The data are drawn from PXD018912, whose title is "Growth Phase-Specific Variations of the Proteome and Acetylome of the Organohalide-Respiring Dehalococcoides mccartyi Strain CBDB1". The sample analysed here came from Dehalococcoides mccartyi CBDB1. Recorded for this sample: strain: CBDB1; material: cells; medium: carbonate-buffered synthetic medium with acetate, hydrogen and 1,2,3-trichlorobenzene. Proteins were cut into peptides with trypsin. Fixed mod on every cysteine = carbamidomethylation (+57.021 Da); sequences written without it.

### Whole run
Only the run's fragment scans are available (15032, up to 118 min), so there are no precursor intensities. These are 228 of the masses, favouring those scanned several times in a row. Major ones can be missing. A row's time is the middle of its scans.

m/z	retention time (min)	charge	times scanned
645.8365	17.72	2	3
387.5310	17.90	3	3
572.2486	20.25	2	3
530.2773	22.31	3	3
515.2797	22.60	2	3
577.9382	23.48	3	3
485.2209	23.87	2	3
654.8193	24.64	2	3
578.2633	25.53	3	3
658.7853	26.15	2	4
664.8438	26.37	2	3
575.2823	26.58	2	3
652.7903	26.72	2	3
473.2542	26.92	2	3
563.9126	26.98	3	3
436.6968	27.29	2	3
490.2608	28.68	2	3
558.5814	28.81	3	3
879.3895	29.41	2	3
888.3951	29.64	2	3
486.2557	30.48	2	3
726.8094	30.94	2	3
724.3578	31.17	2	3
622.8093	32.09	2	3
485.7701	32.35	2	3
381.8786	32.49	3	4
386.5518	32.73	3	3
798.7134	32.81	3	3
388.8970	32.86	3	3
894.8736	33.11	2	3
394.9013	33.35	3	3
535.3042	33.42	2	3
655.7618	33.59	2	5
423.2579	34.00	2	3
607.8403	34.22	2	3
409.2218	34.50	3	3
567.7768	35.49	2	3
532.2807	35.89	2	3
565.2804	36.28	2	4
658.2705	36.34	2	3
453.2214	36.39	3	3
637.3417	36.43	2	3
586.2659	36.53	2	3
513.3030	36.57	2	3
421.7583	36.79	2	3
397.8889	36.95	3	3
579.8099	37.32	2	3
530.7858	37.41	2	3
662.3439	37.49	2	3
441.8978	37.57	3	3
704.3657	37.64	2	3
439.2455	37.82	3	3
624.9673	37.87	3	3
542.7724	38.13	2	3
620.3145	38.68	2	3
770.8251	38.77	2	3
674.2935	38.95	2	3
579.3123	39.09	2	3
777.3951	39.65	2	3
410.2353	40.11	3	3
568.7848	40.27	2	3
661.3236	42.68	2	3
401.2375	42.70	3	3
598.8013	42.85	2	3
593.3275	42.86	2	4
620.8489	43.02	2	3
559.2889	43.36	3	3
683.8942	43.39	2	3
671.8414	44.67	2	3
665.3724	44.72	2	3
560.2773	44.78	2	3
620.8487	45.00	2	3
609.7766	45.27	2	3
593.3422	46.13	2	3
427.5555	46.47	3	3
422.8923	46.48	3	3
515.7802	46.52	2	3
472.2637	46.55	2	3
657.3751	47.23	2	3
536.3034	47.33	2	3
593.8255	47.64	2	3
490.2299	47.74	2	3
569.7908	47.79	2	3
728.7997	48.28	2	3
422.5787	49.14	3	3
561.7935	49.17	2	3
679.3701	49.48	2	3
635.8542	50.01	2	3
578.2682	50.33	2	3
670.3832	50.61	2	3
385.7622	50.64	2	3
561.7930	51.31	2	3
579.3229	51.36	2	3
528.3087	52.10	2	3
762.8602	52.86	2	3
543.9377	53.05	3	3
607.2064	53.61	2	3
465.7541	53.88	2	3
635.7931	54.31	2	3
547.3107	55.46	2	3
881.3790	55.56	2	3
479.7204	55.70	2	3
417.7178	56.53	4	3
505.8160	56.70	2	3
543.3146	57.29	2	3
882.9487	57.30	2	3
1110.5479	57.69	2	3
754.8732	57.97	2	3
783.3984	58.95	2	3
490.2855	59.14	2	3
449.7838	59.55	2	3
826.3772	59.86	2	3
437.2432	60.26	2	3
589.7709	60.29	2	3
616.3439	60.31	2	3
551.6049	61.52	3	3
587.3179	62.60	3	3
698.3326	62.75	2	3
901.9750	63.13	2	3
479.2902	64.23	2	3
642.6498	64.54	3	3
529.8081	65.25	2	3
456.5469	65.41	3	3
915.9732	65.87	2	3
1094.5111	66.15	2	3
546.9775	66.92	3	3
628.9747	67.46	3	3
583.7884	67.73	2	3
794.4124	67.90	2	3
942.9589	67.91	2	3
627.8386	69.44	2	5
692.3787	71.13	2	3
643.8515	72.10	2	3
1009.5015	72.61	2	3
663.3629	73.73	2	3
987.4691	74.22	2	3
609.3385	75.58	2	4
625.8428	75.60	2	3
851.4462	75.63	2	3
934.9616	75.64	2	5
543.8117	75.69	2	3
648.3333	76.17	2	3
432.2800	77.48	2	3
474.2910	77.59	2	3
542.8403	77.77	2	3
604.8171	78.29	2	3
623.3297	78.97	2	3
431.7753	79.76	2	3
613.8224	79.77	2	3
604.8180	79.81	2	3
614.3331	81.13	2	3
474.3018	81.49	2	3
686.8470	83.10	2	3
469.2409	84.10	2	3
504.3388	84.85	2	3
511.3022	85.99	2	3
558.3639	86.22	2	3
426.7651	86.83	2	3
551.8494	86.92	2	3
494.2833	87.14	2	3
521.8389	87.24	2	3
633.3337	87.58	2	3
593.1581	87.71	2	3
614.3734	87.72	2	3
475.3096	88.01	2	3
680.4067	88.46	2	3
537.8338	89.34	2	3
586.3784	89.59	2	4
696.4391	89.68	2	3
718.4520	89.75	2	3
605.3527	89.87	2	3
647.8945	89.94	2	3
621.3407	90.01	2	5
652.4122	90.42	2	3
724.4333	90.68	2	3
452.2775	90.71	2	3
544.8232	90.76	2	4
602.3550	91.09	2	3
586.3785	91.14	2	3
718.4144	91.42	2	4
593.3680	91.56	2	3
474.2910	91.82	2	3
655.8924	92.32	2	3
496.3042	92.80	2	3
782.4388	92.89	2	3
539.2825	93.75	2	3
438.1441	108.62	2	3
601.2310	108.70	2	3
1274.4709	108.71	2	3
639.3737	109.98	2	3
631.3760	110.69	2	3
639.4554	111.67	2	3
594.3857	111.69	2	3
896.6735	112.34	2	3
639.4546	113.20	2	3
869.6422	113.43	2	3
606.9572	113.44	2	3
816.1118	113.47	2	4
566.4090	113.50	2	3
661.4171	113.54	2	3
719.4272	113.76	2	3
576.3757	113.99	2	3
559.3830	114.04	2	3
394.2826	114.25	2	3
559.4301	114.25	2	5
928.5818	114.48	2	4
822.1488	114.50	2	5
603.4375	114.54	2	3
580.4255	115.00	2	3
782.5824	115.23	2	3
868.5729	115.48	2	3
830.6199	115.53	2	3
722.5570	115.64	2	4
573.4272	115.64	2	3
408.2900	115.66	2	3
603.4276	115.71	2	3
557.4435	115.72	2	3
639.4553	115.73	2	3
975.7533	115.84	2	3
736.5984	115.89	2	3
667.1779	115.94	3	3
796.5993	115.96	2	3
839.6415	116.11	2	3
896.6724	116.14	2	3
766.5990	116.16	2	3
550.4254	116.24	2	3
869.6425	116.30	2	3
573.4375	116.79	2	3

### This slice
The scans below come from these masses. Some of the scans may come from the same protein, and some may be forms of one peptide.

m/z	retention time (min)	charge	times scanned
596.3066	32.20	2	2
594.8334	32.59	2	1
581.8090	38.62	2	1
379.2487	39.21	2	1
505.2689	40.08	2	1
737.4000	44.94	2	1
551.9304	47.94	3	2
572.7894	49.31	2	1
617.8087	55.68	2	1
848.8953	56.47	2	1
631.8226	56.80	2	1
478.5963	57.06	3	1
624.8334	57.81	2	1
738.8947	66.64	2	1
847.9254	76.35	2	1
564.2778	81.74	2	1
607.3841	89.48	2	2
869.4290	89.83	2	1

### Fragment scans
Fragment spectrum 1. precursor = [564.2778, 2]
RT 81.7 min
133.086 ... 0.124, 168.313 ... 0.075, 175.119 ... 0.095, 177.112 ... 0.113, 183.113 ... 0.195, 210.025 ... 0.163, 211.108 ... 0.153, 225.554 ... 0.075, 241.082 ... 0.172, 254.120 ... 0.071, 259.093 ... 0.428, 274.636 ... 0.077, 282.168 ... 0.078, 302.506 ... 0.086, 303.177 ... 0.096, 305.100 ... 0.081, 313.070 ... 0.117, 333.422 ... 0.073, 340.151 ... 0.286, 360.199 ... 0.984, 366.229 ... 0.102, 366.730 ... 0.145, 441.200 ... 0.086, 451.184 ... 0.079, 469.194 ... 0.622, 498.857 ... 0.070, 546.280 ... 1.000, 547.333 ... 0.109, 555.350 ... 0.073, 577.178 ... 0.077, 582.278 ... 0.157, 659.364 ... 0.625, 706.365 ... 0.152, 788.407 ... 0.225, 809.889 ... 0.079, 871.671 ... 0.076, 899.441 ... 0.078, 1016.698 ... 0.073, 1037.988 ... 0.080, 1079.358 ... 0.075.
Annotated peaks:
mz,ion
175.12,y(1)
303.18,y(2)
360.20,y(3)
546.28,y(4)
659.36,y(5)
788.41,y(6)
211.11,b(2)
340.15,b(3)
469.19,b(4)
582.28,b(5)
899.44,y(7)-H2O
451.18,b(4)-H2O
183.11,a(2)
441.20,a(4)
241.08,int. EE-H2O
259.09,int. EE
Proposed peptide: (-17.03)-QVEELWGQR 99%

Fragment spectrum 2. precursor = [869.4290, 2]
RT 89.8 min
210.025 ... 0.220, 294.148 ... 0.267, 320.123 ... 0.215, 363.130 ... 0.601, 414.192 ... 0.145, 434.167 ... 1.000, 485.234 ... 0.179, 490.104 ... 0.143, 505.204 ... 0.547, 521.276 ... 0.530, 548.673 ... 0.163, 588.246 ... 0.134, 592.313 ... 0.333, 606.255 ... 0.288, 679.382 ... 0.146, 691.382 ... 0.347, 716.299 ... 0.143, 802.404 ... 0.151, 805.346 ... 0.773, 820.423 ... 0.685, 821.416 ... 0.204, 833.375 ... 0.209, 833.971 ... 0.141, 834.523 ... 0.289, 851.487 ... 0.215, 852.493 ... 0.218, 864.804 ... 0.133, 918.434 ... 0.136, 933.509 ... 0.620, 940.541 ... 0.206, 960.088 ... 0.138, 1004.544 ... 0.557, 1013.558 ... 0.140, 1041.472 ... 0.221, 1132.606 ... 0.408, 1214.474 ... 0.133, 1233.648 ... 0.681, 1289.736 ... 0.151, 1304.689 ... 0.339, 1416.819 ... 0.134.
Annotated peaks:
mz,ion
294.15,y(2)
521.28,y(4)
592.31,y(5)
691.38,y(6)
820.42,y(7)
933.51,y(8)
1004.54,y(9)
1132.61,y(10)
1233.65,y(11)
1304.69,y(12)
363.13,b(3)
434.17,b(4)
505.20,b(5)
606.26,b(6)
805.35,b(8)
918.43,b(9)
940.54,y(9)-CH4SO
588.25,b(6)-H2O
716.30,b(7)-H2O
Proposed peptide: (+43.01)-GFDAATQAIEVANLM(+15.99)K 90%

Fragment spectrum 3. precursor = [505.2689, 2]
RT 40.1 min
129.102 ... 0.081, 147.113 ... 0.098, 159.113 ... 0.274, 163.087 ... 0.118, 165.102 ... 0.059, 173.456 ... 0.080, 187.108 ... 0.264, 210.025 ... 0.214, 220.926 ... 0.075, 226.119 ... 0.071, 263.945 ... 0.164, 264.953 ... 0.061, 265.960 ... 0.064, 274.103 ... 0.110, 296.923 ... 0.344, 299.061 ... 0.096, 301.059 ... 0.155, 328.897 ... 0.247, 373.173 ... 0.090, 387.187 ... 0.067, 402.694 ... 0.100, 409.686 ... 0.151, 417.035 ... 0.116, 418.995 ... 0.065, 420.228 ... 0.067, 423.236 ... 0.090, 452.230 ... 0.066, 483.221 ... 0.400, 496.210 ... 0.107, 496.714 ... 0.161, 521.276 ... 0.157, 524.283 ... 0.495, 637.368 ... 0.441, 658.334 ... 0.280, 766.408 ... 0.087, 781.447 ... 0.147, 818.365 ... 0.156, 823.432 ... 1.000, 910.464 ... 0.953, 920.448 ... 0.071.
Annotated peaks:
mz,ion
423.24,y(3)
524.28,y(4)
637.37,y(5)
766.41,y(6)
823.43,y(7)
910.46,y(8)
187.11,b(2)
373.17,b(4)
226.12,b(3)-H2O
159.11,a(2)
274.10,int. SGE
387.19,int. SGEI
Proposed peptide: VSGEITFTR 99%

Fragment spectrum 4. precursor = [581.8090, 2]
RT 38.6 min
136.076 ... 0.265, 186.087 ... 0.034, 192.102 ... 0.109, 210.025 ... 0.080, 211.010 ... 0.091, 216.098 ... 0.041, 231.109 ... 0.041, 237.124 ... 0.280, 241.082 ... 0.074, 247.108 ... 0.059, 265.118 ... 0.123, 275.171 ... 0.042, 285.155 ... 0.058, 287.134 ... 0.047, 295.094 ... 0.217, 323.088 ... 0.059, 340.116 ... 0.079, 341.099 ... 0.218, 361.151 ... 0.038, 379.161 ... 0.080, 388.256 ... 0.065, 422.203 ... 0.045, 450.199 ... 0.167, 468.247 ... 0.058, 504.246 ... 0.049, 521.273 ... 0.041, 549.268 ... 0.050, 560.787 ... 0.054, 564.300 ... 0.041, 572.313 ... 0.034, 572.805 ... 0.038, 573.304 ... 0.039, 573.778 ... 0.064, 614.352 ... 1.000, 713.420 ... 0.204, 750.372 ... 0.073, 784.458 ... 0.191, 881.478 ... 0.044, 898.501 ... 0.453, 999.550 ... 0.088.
Annotated peaks:
mz,ion
275.17,y(2)
388.26,y(3)
614.35,y(5)
713.42,y(6)
784.46,y(7)
898.50,y(8)
999.55,y(9)
265.12,b(2)
379.16,b(3)
450.20,b(4)
549.27,b(5)
881.48,y(8)-NH3
247.11,b(2)-H2O
361.15,b(3)-H2O
237.12,a(2)
422.20,a(4)
521.27,a(5)
572.81,parent-H2O²⁺
186.09,int. NA
216.10,int. TN
285.16,int. NAV
287.13,int. TNA
468.25,int. PELQ
136.08,Y immonium
573.30,parent-H2O²⁺ M+1
Proposed peptide: YTNAVPELQK 99%

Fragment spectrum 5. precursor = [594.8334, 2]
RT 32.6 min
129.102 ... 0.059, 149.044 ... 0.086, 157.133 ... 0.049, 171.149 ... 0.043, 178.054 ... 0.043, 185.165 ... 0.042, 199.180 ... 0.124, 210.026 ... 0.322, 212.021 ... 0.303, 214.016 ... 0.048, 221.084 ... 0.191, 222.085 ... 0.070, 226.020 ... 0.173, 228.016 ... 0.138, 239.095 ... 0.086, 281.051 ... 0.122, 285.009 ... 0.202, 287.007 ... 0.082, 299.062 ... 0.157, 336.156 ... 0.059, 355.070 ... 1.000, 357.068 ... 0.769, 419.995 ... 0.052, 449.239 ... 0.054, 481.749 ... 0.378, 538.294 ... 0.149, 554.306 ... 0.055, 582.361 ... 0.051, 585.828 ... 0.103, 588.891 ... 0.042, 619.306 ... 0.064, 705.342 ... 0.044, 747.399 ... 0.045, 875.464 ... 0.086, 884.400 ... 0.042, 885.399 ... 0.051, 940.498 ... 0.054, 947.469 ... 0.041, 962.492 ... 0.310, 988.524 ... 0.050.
Annotated peaks:
mz,ion
619.31,y(5)
747.40,y(6)
875.46,y(8)
962.49,y(9)
481.75,y(9)²⁺
538.29,y(10)²⁺
199.18,a(2)
585.83,parent-H2O²⁺
Proposed peptide: LLSGAKDSLER 90%

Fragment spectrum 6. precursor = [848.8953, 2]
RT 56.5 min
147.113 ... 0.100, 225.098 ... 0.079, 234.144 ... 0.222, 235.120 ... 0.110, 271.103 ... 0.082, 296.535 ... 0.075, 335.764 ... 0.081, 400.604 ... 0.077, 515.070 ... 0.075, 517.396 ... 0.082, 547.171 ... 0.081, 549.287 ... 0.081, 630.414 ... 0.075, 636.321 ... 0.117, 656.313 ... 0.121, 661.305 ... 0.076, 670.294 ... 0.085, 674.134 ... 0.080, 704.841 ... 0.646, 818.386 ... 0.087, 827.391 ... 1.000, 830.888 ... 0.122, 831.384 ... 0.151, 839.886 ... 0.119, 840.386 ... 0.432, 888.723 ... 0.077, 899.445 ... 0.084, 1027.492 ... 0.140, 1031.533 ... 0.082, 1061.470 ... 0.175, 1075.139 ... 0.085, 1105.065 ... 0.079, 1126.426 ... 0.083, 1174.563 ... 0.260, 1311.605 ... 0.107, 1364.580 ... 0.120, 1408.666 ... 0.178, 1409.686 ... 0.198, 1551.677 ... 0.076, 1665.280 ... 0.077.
Annotated peaks:
mz,ion
147.11,y(1)
234.14,y(2)
549.29,y(5)
636.32,y(6)
1027.49,y(9)
1174.56,y(10)
656.31,y(11)²⁺
1408.67,y(12)
704.84,y(12)²⁺
670.29,b(6)
1061.47,b(9)
1364.58,b(12)
271.10,b(3)-H2O
839.89,parent-H2O²⁺
840.39,parent-NH3²⁺
235.12,int. PH
Proposed peptide: (+43.01)-GSTPHFEYVSSEVSK 80%

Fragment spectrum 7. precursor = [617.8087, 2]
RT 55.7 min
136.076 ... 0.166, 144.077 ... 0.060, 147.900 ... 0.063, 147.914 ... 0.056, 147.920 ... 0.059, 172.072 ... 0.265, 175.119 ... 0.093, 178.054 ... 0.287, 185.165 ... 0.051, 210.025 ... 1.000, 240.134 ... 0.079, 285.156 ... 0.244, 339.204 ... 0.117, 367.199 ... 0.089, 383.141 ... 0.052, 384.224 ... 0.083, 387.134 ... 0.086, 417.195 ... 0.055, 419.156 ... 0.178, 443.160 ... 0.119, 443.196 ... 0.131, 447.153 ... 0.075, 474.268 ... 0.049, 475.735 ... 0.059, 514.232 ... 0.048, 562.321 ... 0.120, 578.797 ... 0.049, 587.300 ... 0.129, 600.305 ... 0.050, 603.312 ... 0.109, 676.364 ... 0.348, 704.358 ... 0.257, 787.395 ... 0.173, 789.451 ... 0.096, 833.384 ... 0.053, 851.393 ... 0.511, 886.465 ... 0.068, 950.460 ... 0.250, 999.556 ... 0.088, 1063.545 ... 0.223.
Annotated peaks:
mz,ion
175.12,y(1)
474.27,y(4)
603.31,y(5)
704.36,y(6)
851.39,y(7)
950.46,y(8)
475.74,y(8)²⁺
1063.55,y(9)
172.07,b(1)
285.16,b(2)
384.22,b(3)
787.40,y(7)-CH4SO
833.38,y(7)-H2O
417.20,y(7)-H2O²⁺
886.47,y(8)-CH4SO
367.20,b(3)-NH3
514.23,b(4)-NH3
144.08,a(1)
Proposed peptide: (+43.01)-QLVM(+15.99)TEEAVR 80%

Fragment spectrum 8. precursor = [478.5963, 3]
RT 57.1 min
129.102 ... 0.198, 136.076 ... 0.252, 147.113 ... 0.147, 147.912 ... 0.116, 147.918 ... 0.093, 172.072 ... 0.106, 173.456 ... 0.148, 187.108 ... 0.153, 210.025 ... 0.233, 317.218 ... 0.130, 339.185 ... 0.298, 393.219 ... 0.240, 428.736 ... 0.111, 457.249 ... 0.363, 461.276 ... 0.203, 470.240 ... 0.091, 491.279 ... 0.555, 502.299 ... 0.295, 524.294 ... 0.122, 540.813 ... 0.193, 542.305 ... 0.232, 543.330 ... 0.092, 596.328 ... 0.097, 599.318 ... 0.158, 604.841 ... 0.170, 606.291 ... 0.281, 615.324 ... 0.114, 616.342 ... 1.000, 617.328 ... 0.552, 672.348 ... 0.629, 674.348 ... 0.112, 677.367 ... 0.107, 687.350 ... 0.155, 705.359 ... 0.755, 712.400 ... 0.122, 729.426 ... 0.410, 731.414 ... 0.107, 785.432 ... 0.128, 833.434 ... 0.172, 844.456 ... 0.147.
Annotated peaks:
mz,ion
147.11,y(1)
317.22,y(3)
502.30,y(5)
616.34,y(6)
729.43,y(7)
606.29,b(6)
705.36,b(7)
129.10,y(1)-H2O
599.32,y(6)-NH3
712.40,y(7)-NH3
687.35,b(7)-H2O
677.37,a(7)
Proposed peptide: GKEFSGVLNGQGLK 90%

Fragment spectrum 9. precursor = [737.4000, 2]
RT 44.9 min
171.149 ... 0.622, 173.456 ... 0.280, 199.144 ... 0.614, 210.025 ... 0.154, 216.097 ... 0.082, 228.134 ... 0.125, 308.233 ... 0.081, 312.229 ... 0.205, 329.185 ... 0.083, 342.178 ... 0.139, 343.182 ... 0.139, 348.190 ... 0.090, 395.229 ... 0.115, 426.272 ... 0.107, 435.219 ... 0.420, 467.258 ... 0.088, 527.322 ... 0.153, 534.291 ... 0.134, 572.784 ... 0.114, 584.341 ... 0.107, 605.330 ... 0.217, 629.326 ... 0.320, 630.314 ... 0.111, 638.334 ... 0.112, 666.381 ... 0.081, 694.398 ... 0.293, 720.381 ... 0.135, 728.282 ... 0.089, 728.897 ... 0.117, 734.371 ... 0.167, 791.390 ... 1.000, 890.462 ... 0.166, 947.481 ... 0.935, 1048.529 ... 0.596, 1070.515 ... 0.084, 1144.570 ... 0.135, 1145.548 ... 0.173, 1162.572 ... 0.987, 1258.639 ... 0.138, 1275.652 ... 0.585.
Annotated peaks:
mz,ion
348.19,y(3)
435.22,y(4)
534.29,y(5)
605.33,y(6)
734.37,y(7)
791.39,y(8)
890.46,y(9)
947.48,y(10)
1048.53,y(11)
1162.57,y(12)
1275.65,y(13)
638.33,y(13)²⁺
199.14,b(2)
312.23,b(3)
426.27,b(4)
527.32,b(5)
584.34,b(6)
1144.57,y(12)-H2O
1145.55,y(12)-NH3
572.78,y(12)-H2O²⁺
1258.64,y(13)-NH3
629.33,y(13)-H2O²⁺
666.38,b(7)-NH3
171.15,a(2)
216.10,int. NT
228.13,int. IN
329.19,int. INT
Proposed peptide: VVINTGVGEAVSNSK 99%

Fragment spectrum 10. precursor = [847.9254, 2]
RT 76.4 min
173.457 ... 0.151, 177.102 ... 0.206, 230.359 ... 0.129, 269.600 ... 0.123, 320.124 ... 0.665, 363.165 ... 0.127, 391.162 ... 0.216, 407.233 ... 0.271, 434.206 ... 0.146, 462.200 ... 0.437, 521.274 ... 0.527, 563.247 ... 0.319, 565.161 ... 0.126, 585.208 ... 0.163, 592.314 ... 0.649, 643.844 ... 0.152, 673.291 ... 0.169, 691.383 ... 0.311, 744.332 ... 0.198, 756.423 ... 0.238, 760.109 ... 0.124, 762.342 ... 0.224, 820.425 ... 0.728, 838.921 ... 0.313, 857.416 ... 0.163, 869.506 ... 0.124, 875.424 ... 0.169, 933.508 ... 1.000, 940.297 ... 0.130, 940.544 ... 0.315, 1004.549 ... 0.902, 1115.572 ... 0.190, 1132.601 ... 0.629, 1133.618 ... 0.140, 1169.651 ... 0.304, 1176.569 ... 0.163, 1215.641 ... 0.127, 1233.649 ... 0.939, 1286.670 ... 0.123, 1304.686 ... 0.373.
Relative to scan 2, the neutral mass is about 43.01 Da lighter. The peaks in common include scan 2's y(5), y(6), y(7), y(8), y(9), y(10), y(11) and y(12). Shifted by that mass: that scan's b(3) to 320.12, b(4) to 391.16, b(5) to 462.20, b(6) to 563.25, b(8) to 762.34.
Annotated peaks:
mz,ion
407.23,y(3)
521.27,y(4)
592.31,y(5)
691.38,y(6)
820.43,y(7)
933.51,y(8)
1004.55,y(9)
1132.60,y(10)
1233.65,y(11)
1304.69,y(12)
320.12,b(3)
391.16,b(4)
462.20,b(5)
563.25,b(6)
762.34,b(8)
875.42,b(9)
756.42,y(7)-CH4SO
869.51,y(8)-CH4SO
940.54,y(9)-CH4SO
1115.57,y(10)-NH3
1169.65,y(11)-CH4SO
1215.64,y(11)-H2O
1286.67,y(12)-H2O
643.84,y(12)-H2O²⁺
673.29,b(7)-H2O
744.33,b(8)-H2O
857.42,b(9)-H2O
177.10,a(2)
363.17,a(4)
434.21,a(5)
838.92,parent-H2O²⁺
Proposed peptide: GFDAATQAIEVANLM(+15.99)K 99%

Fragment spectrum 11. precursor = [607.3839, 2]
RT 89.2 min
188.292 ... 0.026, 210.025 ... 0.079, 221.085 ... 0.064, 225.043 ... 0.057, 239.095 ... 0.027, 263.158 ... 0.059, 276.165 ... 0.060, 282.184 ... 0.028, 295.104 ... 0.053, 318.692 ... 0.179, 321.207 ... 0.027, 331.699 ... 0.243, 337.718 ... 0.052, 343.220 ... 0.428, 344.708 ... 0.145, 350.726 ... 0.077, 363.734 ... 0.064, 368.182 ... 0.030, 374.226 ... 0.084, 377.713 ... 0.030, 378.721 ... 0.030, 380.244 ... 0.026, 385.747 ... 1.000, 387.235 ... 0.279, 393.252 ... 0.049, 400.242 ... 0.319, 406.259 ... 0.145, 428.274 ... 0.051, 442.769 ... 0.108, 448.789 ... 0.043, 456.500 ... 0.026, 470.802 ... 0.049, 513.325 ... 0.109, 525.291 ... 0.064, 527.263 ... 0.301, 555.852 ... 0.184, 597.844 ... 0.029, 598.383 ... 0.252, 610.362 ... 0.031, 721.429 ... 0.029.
Annotated peaks: -
Proposed peptide: no peptide assigned

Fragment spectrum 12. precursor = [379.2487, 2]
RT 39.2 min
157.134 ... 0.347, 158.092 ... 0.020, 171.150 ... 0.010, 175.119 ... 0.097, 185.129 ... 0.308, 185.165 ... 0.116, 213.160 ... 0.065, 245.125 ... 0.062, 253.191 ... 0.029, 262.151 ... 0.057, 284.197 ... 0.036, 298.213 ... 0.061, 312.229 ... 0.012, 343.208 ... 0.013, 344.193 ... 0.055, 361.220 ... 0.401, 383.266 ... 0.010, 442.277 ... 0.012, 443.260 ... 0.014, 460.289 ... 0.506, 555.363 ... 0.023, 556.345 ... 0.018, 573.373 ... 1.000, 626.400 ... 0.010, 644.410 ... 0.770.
Annotated peaks:
mz,ion
175.12,y(1)
262.15,y(2)
361.22,y(3)
460.29,y(4)
573.37,y(5)
644.41,y(6)
185.13,b(2)
298.21,b(3)
158.09,y(1)-NH3
245.13,y(2)-NH3
343.21,y(3)-H2O
344.19,y(3)-NH3
442.28,y(4)-H2O
443.26,y(4)-NH3
555.36,y(5)-H2O
556.35,y(5)-NH3
626.40,y(6)-H2O
157.13,a(2)
185.17,int. LV-CO
213.16,int. LV
284.20,int. ALV
312.23,int. LVV
383.27,int. ALVV
Proposed peptide: IALVVSR 99%

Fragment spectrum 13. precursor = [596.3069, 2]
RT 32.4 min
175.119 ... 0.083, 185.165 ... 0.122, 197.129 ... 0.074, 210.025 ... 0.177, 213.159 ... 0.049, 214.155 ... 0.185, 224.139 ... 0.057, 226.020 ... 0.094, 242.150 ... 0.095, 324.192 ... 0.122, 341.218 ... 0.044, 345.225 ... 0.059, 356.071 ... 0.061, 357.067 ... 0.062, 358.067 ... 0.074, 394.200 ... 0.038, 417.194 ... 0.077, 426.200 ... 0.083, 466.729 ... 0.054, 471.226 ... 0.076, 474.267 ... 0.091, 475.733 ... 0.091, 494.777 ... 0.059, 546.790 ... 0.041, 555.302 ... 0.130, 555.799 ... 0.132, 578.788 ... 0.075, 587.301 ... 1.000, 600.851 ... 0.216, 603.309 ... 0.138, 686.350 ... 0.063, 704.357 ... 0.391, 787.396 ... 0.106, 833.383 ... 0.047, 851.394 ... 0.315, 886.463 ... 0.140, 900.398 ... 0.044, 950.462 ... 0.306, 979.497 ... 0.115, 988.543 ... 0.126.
Annotated peaks:
mz,ion
175.12,y(1)
345.23,y(3)
474.27,y(4)
603.31,y(5)
704.36,y(6)
851.39,y(7)
426.20,y(7)²⁺
950.46,y(8)
475.73,y(8)²⁺
242.15,b(2)
341.22,b(3)
686.35,y(6)-H2O
787.40,y(7)-CH4SO
833.38,y(7)-H2O
394.20,y(7)-CH4SO²⁺
417.19,y(7)-H2O²⁺
886.46,y(8)-CH4SO
466.73,y(8)-H2O²⁺
224.14,b(2)-H2O
324.19,b(3)-NH3
471.23,b(4)-NH3
214.16,a(2)
587.30,parent-H2O²⁺
185.17,int. LV-CO
213.16,int. LV
Proposed peptide: QLVM(+15.99)TEEAVR 99%

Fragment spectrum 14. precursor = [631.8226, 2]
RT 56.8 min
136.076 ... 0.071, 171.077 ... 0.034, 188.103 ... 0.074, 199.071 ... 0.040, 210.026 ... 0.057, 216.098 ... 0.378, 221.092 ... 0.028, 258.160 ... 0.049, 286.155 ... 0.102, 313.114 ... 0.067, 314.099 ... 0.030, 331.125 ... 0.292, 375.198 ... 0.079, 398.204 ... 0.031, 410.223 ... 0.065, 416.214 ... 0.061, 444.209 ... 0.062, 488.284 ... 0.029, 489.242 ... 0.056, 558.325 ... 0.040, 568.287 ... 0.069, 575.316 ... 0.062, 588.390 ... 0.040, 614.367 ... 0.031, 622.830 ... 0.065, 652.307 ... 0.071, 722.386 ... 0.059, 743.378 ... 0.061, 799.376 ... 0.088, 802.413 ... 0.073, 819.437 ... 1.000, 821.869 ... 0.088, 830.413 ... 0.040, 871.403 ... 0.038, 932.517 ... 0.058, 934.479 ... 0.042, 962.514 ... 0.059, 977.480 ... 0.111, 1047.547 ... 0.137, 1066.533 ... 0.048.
Annotated peaks:
mz,ion
375.20,y(3)
488.28,y(4)
575.32,y(5)
722.39,y(6)
819.44,y(7)
410.22,y(7)²⁺
932.52,y(8)
1047.55,y(9)
216.10,b(2)
331.13,b(3)
444.21,b(4)
802.41,y(7)-NH3
199.07,b(2)-NH3
313.11,b(3)-H2O
314.10,b(3)-NH3
188.10,a(2)
416.21,a(4)
Proposed peptide: NTDIPFSINNK 99%
Likely also present: YGENPHQPAVFYAENR [z=3] - b(2) 221.09, y(4) 489.24, y(5) 652.31, y(6) 799.38, y(9) 1066.53

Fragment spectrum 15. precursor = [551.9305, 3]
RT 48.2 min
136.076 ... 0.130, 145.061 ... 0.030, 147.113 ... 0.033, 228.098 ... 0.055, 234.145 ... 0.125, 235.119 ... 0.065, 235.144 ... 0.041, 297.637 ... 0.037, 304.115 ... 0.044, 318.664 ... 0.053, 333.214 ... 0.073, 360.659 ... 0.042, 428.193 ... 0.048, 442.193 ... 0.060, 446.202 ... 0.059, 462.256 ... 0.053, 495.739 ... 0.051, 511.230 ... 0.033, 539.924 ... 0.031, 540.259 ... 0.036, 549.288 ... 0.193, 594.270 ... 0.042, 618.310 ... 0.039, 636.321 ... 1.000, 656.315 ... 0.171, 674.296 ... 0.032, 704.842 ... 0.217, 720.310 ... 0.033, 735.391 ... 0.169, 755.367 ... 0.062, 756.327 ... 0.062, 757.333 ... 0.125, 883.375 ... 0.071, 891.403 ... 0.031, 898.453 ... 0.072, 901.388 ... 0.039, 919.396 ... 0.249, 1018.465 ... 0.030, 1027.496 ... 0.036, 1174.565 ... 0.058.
Annotated peaks:
mz,ion
147.11,y(1)
234.15,y(2)
333.21,y(3)
462.26,y(4)
549.29,y(5)
636.32,y(6)
318.66,y(6)²⁺
735.39,y(7)
898.45,y(8)
1027.50,y(9)
1174.57,y(10)
656.32,y(11)²⁺
704.84,y(12)²⁺
755.37,y(13)²⁺
145.06,b(2)
756.33,b(7)
919.40,b(8)
1018.47,b(9)
618.31,y(6)-H2O
228.10,b(3)-H2O
901.39,b(8)-H2O
891.40,a(8)
235.12,int. PH
304.12,int. SSE
511.23,int. PHFE
674.30,int. PHFEY
136.08,Y immonium
Proposed peptide: GSTPHFEYVSSEVSK 99%

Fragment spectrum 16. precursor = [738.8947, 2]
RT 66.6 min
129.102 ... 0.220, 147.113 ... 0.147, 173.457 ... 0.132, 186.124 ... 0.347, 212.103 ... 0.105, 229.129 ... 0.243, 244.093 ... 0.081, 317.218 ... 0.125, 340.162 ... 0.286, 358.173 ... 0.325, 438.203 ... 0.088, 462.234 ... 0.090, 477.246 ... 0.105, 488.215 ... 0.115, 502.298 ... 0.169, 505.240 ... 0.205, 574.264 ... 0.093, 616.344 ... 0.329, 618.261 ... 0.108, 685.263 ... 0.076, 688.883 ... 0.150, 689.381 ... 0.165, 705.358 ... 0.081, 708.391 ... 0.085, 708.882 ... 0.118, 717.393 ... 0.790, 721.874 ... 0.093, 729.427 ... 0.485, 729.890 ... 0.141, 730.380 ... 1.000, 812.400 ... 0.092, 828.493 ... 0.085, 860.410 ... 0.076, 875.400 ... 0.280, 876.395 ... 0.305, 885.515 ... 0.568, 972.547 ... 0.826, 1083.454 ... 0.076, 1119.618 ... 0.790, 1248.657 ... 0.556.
Relative to scan 8, the neutral mass is about 43.01 Da heavier. Recurring here: scan 8's y(1), y(3), y(5), y(6) and y(7).
Annotated peaks:
mz,ion
147.11,y(1)
317.22,y(3)
502.30,y(5)
616.34,y(6)
729.43,y(7)
828.49,y(8)
885.52,y(9)
972.55,y(10)
1119.62,y(11)
1248.66,y(12)
688.88,y(13)²⁺
229.13,b(2)
358.17,b(3)
505.24,b(4)
129.10,y(1)-H2O
212.10,b(2)-NH3
340.16,b(3)-H2O
488.22,b(4)-NH3
574.26,b(5)-H2O
477.25,a(4)
729.89,parent-H2O²⁺
730.38,parent-NH3²⁺
689.38,y(13)²⁺ M+1
Proposed peptide: (+43.01)-GKEFSGVLNGQGLK 55% or GK(+43.01)EFSGVLNGQGLK 30%
The site of the modification is ambiguous.

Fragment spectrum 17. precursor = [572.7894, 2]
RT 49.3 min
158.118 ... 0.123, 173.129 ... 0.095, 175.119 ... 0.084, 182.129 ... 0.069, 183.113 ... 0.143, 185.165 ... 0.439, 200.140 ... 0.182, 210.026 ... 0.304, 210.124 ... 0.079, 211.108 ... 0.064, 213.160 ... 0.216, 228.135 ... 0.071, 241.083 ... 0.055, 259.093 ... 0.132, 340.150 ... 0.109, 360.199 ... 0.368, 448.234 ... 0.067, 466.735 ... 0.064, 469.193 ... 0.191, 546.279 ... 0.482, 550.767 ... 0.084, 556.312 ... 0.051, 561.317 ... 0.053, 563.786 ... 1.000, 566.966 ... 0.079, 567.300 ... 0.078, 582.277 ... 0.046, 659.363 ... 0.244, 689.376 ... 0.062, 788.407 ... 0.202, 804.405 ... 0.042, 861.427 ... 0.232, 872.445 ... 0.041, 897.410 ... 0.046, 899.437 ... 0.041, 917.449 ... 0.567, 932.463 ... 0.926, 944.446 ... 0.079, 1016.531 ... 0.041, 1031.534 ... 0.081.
Compared with scan 1, the neutral mass is about 17.02 Da heavier. The peaks in common include that scan's y(1), y(3), y(4), y(5) and y(6). Moved by the same mass: scan 1's b(2) to 228.14.
Annotated peaks:
mz,ion
175.12,y(1)
360.20,y(3)
546.28,y(4)
659.36,y(5)
788.41,y(6)
917.45,y(7)
228.14,b(2)
899.44,y(7)-H2O
210.12,b(2)-H2O
211.11,b(2)-NH3
340.15,b(3)-NH3
469.19,b(4)-NH3
582.28,b(5)-NH3
200.14,a(2)
563.79,parent-H2O²⁺
241.08,int. EE-H2O
259.09,int. EE
Proposed peptide: QVEELWGQR 99%
Likely also present: IVAGDQLCLR [z=2] - b(2) 213.16, y(3) 448.23, y(4) 561.32, y(5) 689.38, y(6) 804.41, y(7) 861.43, y(8) 932.46, y(9) 1031.53

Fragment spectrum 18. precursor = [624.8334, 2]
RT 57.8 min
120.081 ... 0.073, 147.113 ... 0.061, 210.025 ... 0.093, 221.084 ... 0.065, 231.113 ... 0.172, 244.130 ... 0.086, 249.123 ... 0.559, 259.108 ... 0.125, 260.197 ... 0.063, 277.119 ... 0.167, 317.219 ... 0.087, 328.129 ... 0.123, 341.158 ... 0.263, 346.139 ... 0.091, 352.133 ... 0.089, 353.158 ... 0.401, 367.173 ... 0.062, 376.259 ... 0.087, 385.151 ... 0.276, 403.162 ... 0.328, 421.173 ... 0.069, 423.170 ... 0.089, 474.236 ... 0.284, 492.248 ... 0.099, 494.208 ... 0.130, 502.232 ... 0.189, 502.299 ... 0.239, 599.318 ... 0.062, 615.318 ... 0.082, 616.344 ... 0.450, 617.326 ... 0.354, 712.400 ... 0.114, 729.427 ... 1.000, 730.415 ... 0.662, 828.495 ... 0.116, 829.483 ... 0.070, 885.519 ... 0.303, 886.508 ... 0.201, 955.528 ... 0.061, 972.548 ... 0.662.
Against scan 8, this peptide measures about 185.11 Da lighter. Shared peaks include that scan's y(1), y(3), y(5), y(6) and y(7). Moved by the same mass: scan 8's b(6) to 421.17 (b(4) here).
Annotated peaks:
mz,ion
147.11,y(1)
260.20,y(2)
317.22,y(3)
502.30,y(5)
616.34,y(6)
729.43,y(7)
828.50,y(8)
885.52,y(9)
972.55,y(10)
277.12,b(2)
421.17,b(4)
599.32,y(6)-NH3
712.40,y(7)-NH3
955.53,y(10)-NH3
259.11,b(2)-H2O
346.14,b(3)-H2O
403.16,b(4)-H2O
502.23,b(5)-H2O
615.32,b(6)-H2O
249.12,a(2)
244.13,int. SGV
120.08,F immonium
Proposed peptide: EFSGVLNGQGLK 99%

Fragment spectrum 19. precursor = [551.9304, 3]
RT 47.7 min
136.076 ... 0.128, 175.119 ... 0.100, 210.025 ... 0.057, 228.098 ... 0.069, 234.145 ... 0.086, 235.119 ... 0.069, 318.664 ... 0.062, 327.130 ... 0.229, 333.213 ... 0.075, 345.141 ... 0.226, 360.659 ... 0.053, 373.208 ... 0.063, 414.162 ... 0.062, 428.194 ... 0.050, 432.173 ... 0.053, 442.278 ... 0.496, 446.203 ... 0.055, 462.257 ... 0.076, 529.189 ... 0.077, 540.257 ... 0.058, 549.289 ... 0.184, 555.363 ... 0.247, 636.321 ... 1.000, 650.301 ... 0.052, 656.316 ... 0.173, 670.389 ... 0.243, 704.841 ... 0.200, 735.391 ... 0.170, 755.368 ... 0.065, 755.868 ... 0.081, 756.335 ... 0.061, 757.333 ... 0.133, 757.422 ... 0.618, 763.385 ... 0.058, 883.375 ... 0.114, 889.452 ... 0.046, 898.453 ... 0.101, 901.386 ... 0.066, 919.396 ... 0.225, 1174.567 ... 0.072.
Same precursor as scan 15. Shared peaks include scan 15's y(6), y(6)²⁺, y(7), y(8), y(10), y(11)²⁺, y(12)²⁺ and y(13)²⁺.
Annotated peaks:
mz,ion
234.15,y(2)
333.21,y(3)
462.26,y(4)
549.29,y(5)
636.32,y(6)
318.66,y(6)²⁺
735.39,y(7)
898.45,y(8)
1174.57,y(10)
656.32,y(11)²⁺
704.84,y(12)²⁺
755.37,y(13)²⁺
756.34,b(7)
919.40,b(8)
228.10,b(3)-H2O
901.39,b(8)-H2O
235.12,int. PH
136.08,Y immonium
755.87,y(13)²⁺ M+1
Proposed peptide: GSTPHFEYVSSEVSK 99%

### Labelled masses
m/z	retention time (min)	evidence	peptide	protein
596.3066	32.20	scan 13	QLVM(+15.99)TEEAVR	rplD
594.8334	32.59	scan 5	LLSGAKDSLER	ribH
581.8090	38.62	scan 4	YTNAVPELQK	rplE
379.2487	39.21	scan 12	IALVVSR	ribH
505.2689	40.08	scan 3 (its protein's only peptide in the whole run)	VSGEITFTR	Metal-binding protein (A0A916NZ93) (rests on one peptide)
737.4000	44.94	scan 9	VVINTGVGEAVSNSK	rplE
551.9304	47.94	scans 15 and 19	GSTPHFEYVSSEVSK	ribH
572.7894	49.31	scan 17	QVEELWGQR	rplD
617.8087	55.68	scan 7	(+43.01)-QLVM(+15.99)TEEAVR (uncertain)	rplD, if the peptide is right
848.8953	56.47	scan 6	(+43.01)-GSTPHFEYVSSEVSK (uncertain)	ribH, if the peptide is right
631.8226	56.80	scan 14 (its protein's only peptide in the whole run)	NTDIPFSINNK	pyrR (rests on one peptide)
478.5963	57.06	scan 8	GKEFSGVLNGQGLK	ribH
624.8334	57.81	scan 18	EFSGVLNGQGLK	ribH
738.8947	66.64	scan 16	(+43.01)-GKEFSGVLNGQGLK (site uncertain)	ribH
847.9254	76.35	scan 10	GFDAATQAIEVANLM(+15.99)K	ribH
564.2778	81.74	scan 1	(-17.03)-QVEELWGQR	rplD
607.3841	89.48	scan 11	unknown	-
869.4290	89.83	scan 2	(+43.01)-GFDAATQAIEVANLM(+15.99)K	ribH

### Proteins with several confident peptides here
- Scans 1, 13 and 17: 2 peptides of Large ribosomal subunit protein uL4 (rplD, Q3ZZM3). These scans cover residues 190-208 of its 210 residues. Scan 7 may belong here too.
- Scans 2, 5, 8, 10, 12, 15, 16, 18 and 19: 6 peptides of 6,7-dimethyl-8-ribityllumazine synthase (ribH, Q3ZY85). These scans cover residues 2-22, 31-41, 85-99 and 137-152 of its 155 residues. Scan 6 may belong here too.
- Scans 4 and 9: 2 peptides of Large ribosomal subunit protein uL5 (rplE, Q3ZZL2). These scans cover residues 8-17 and 33-47 of its 179 residues.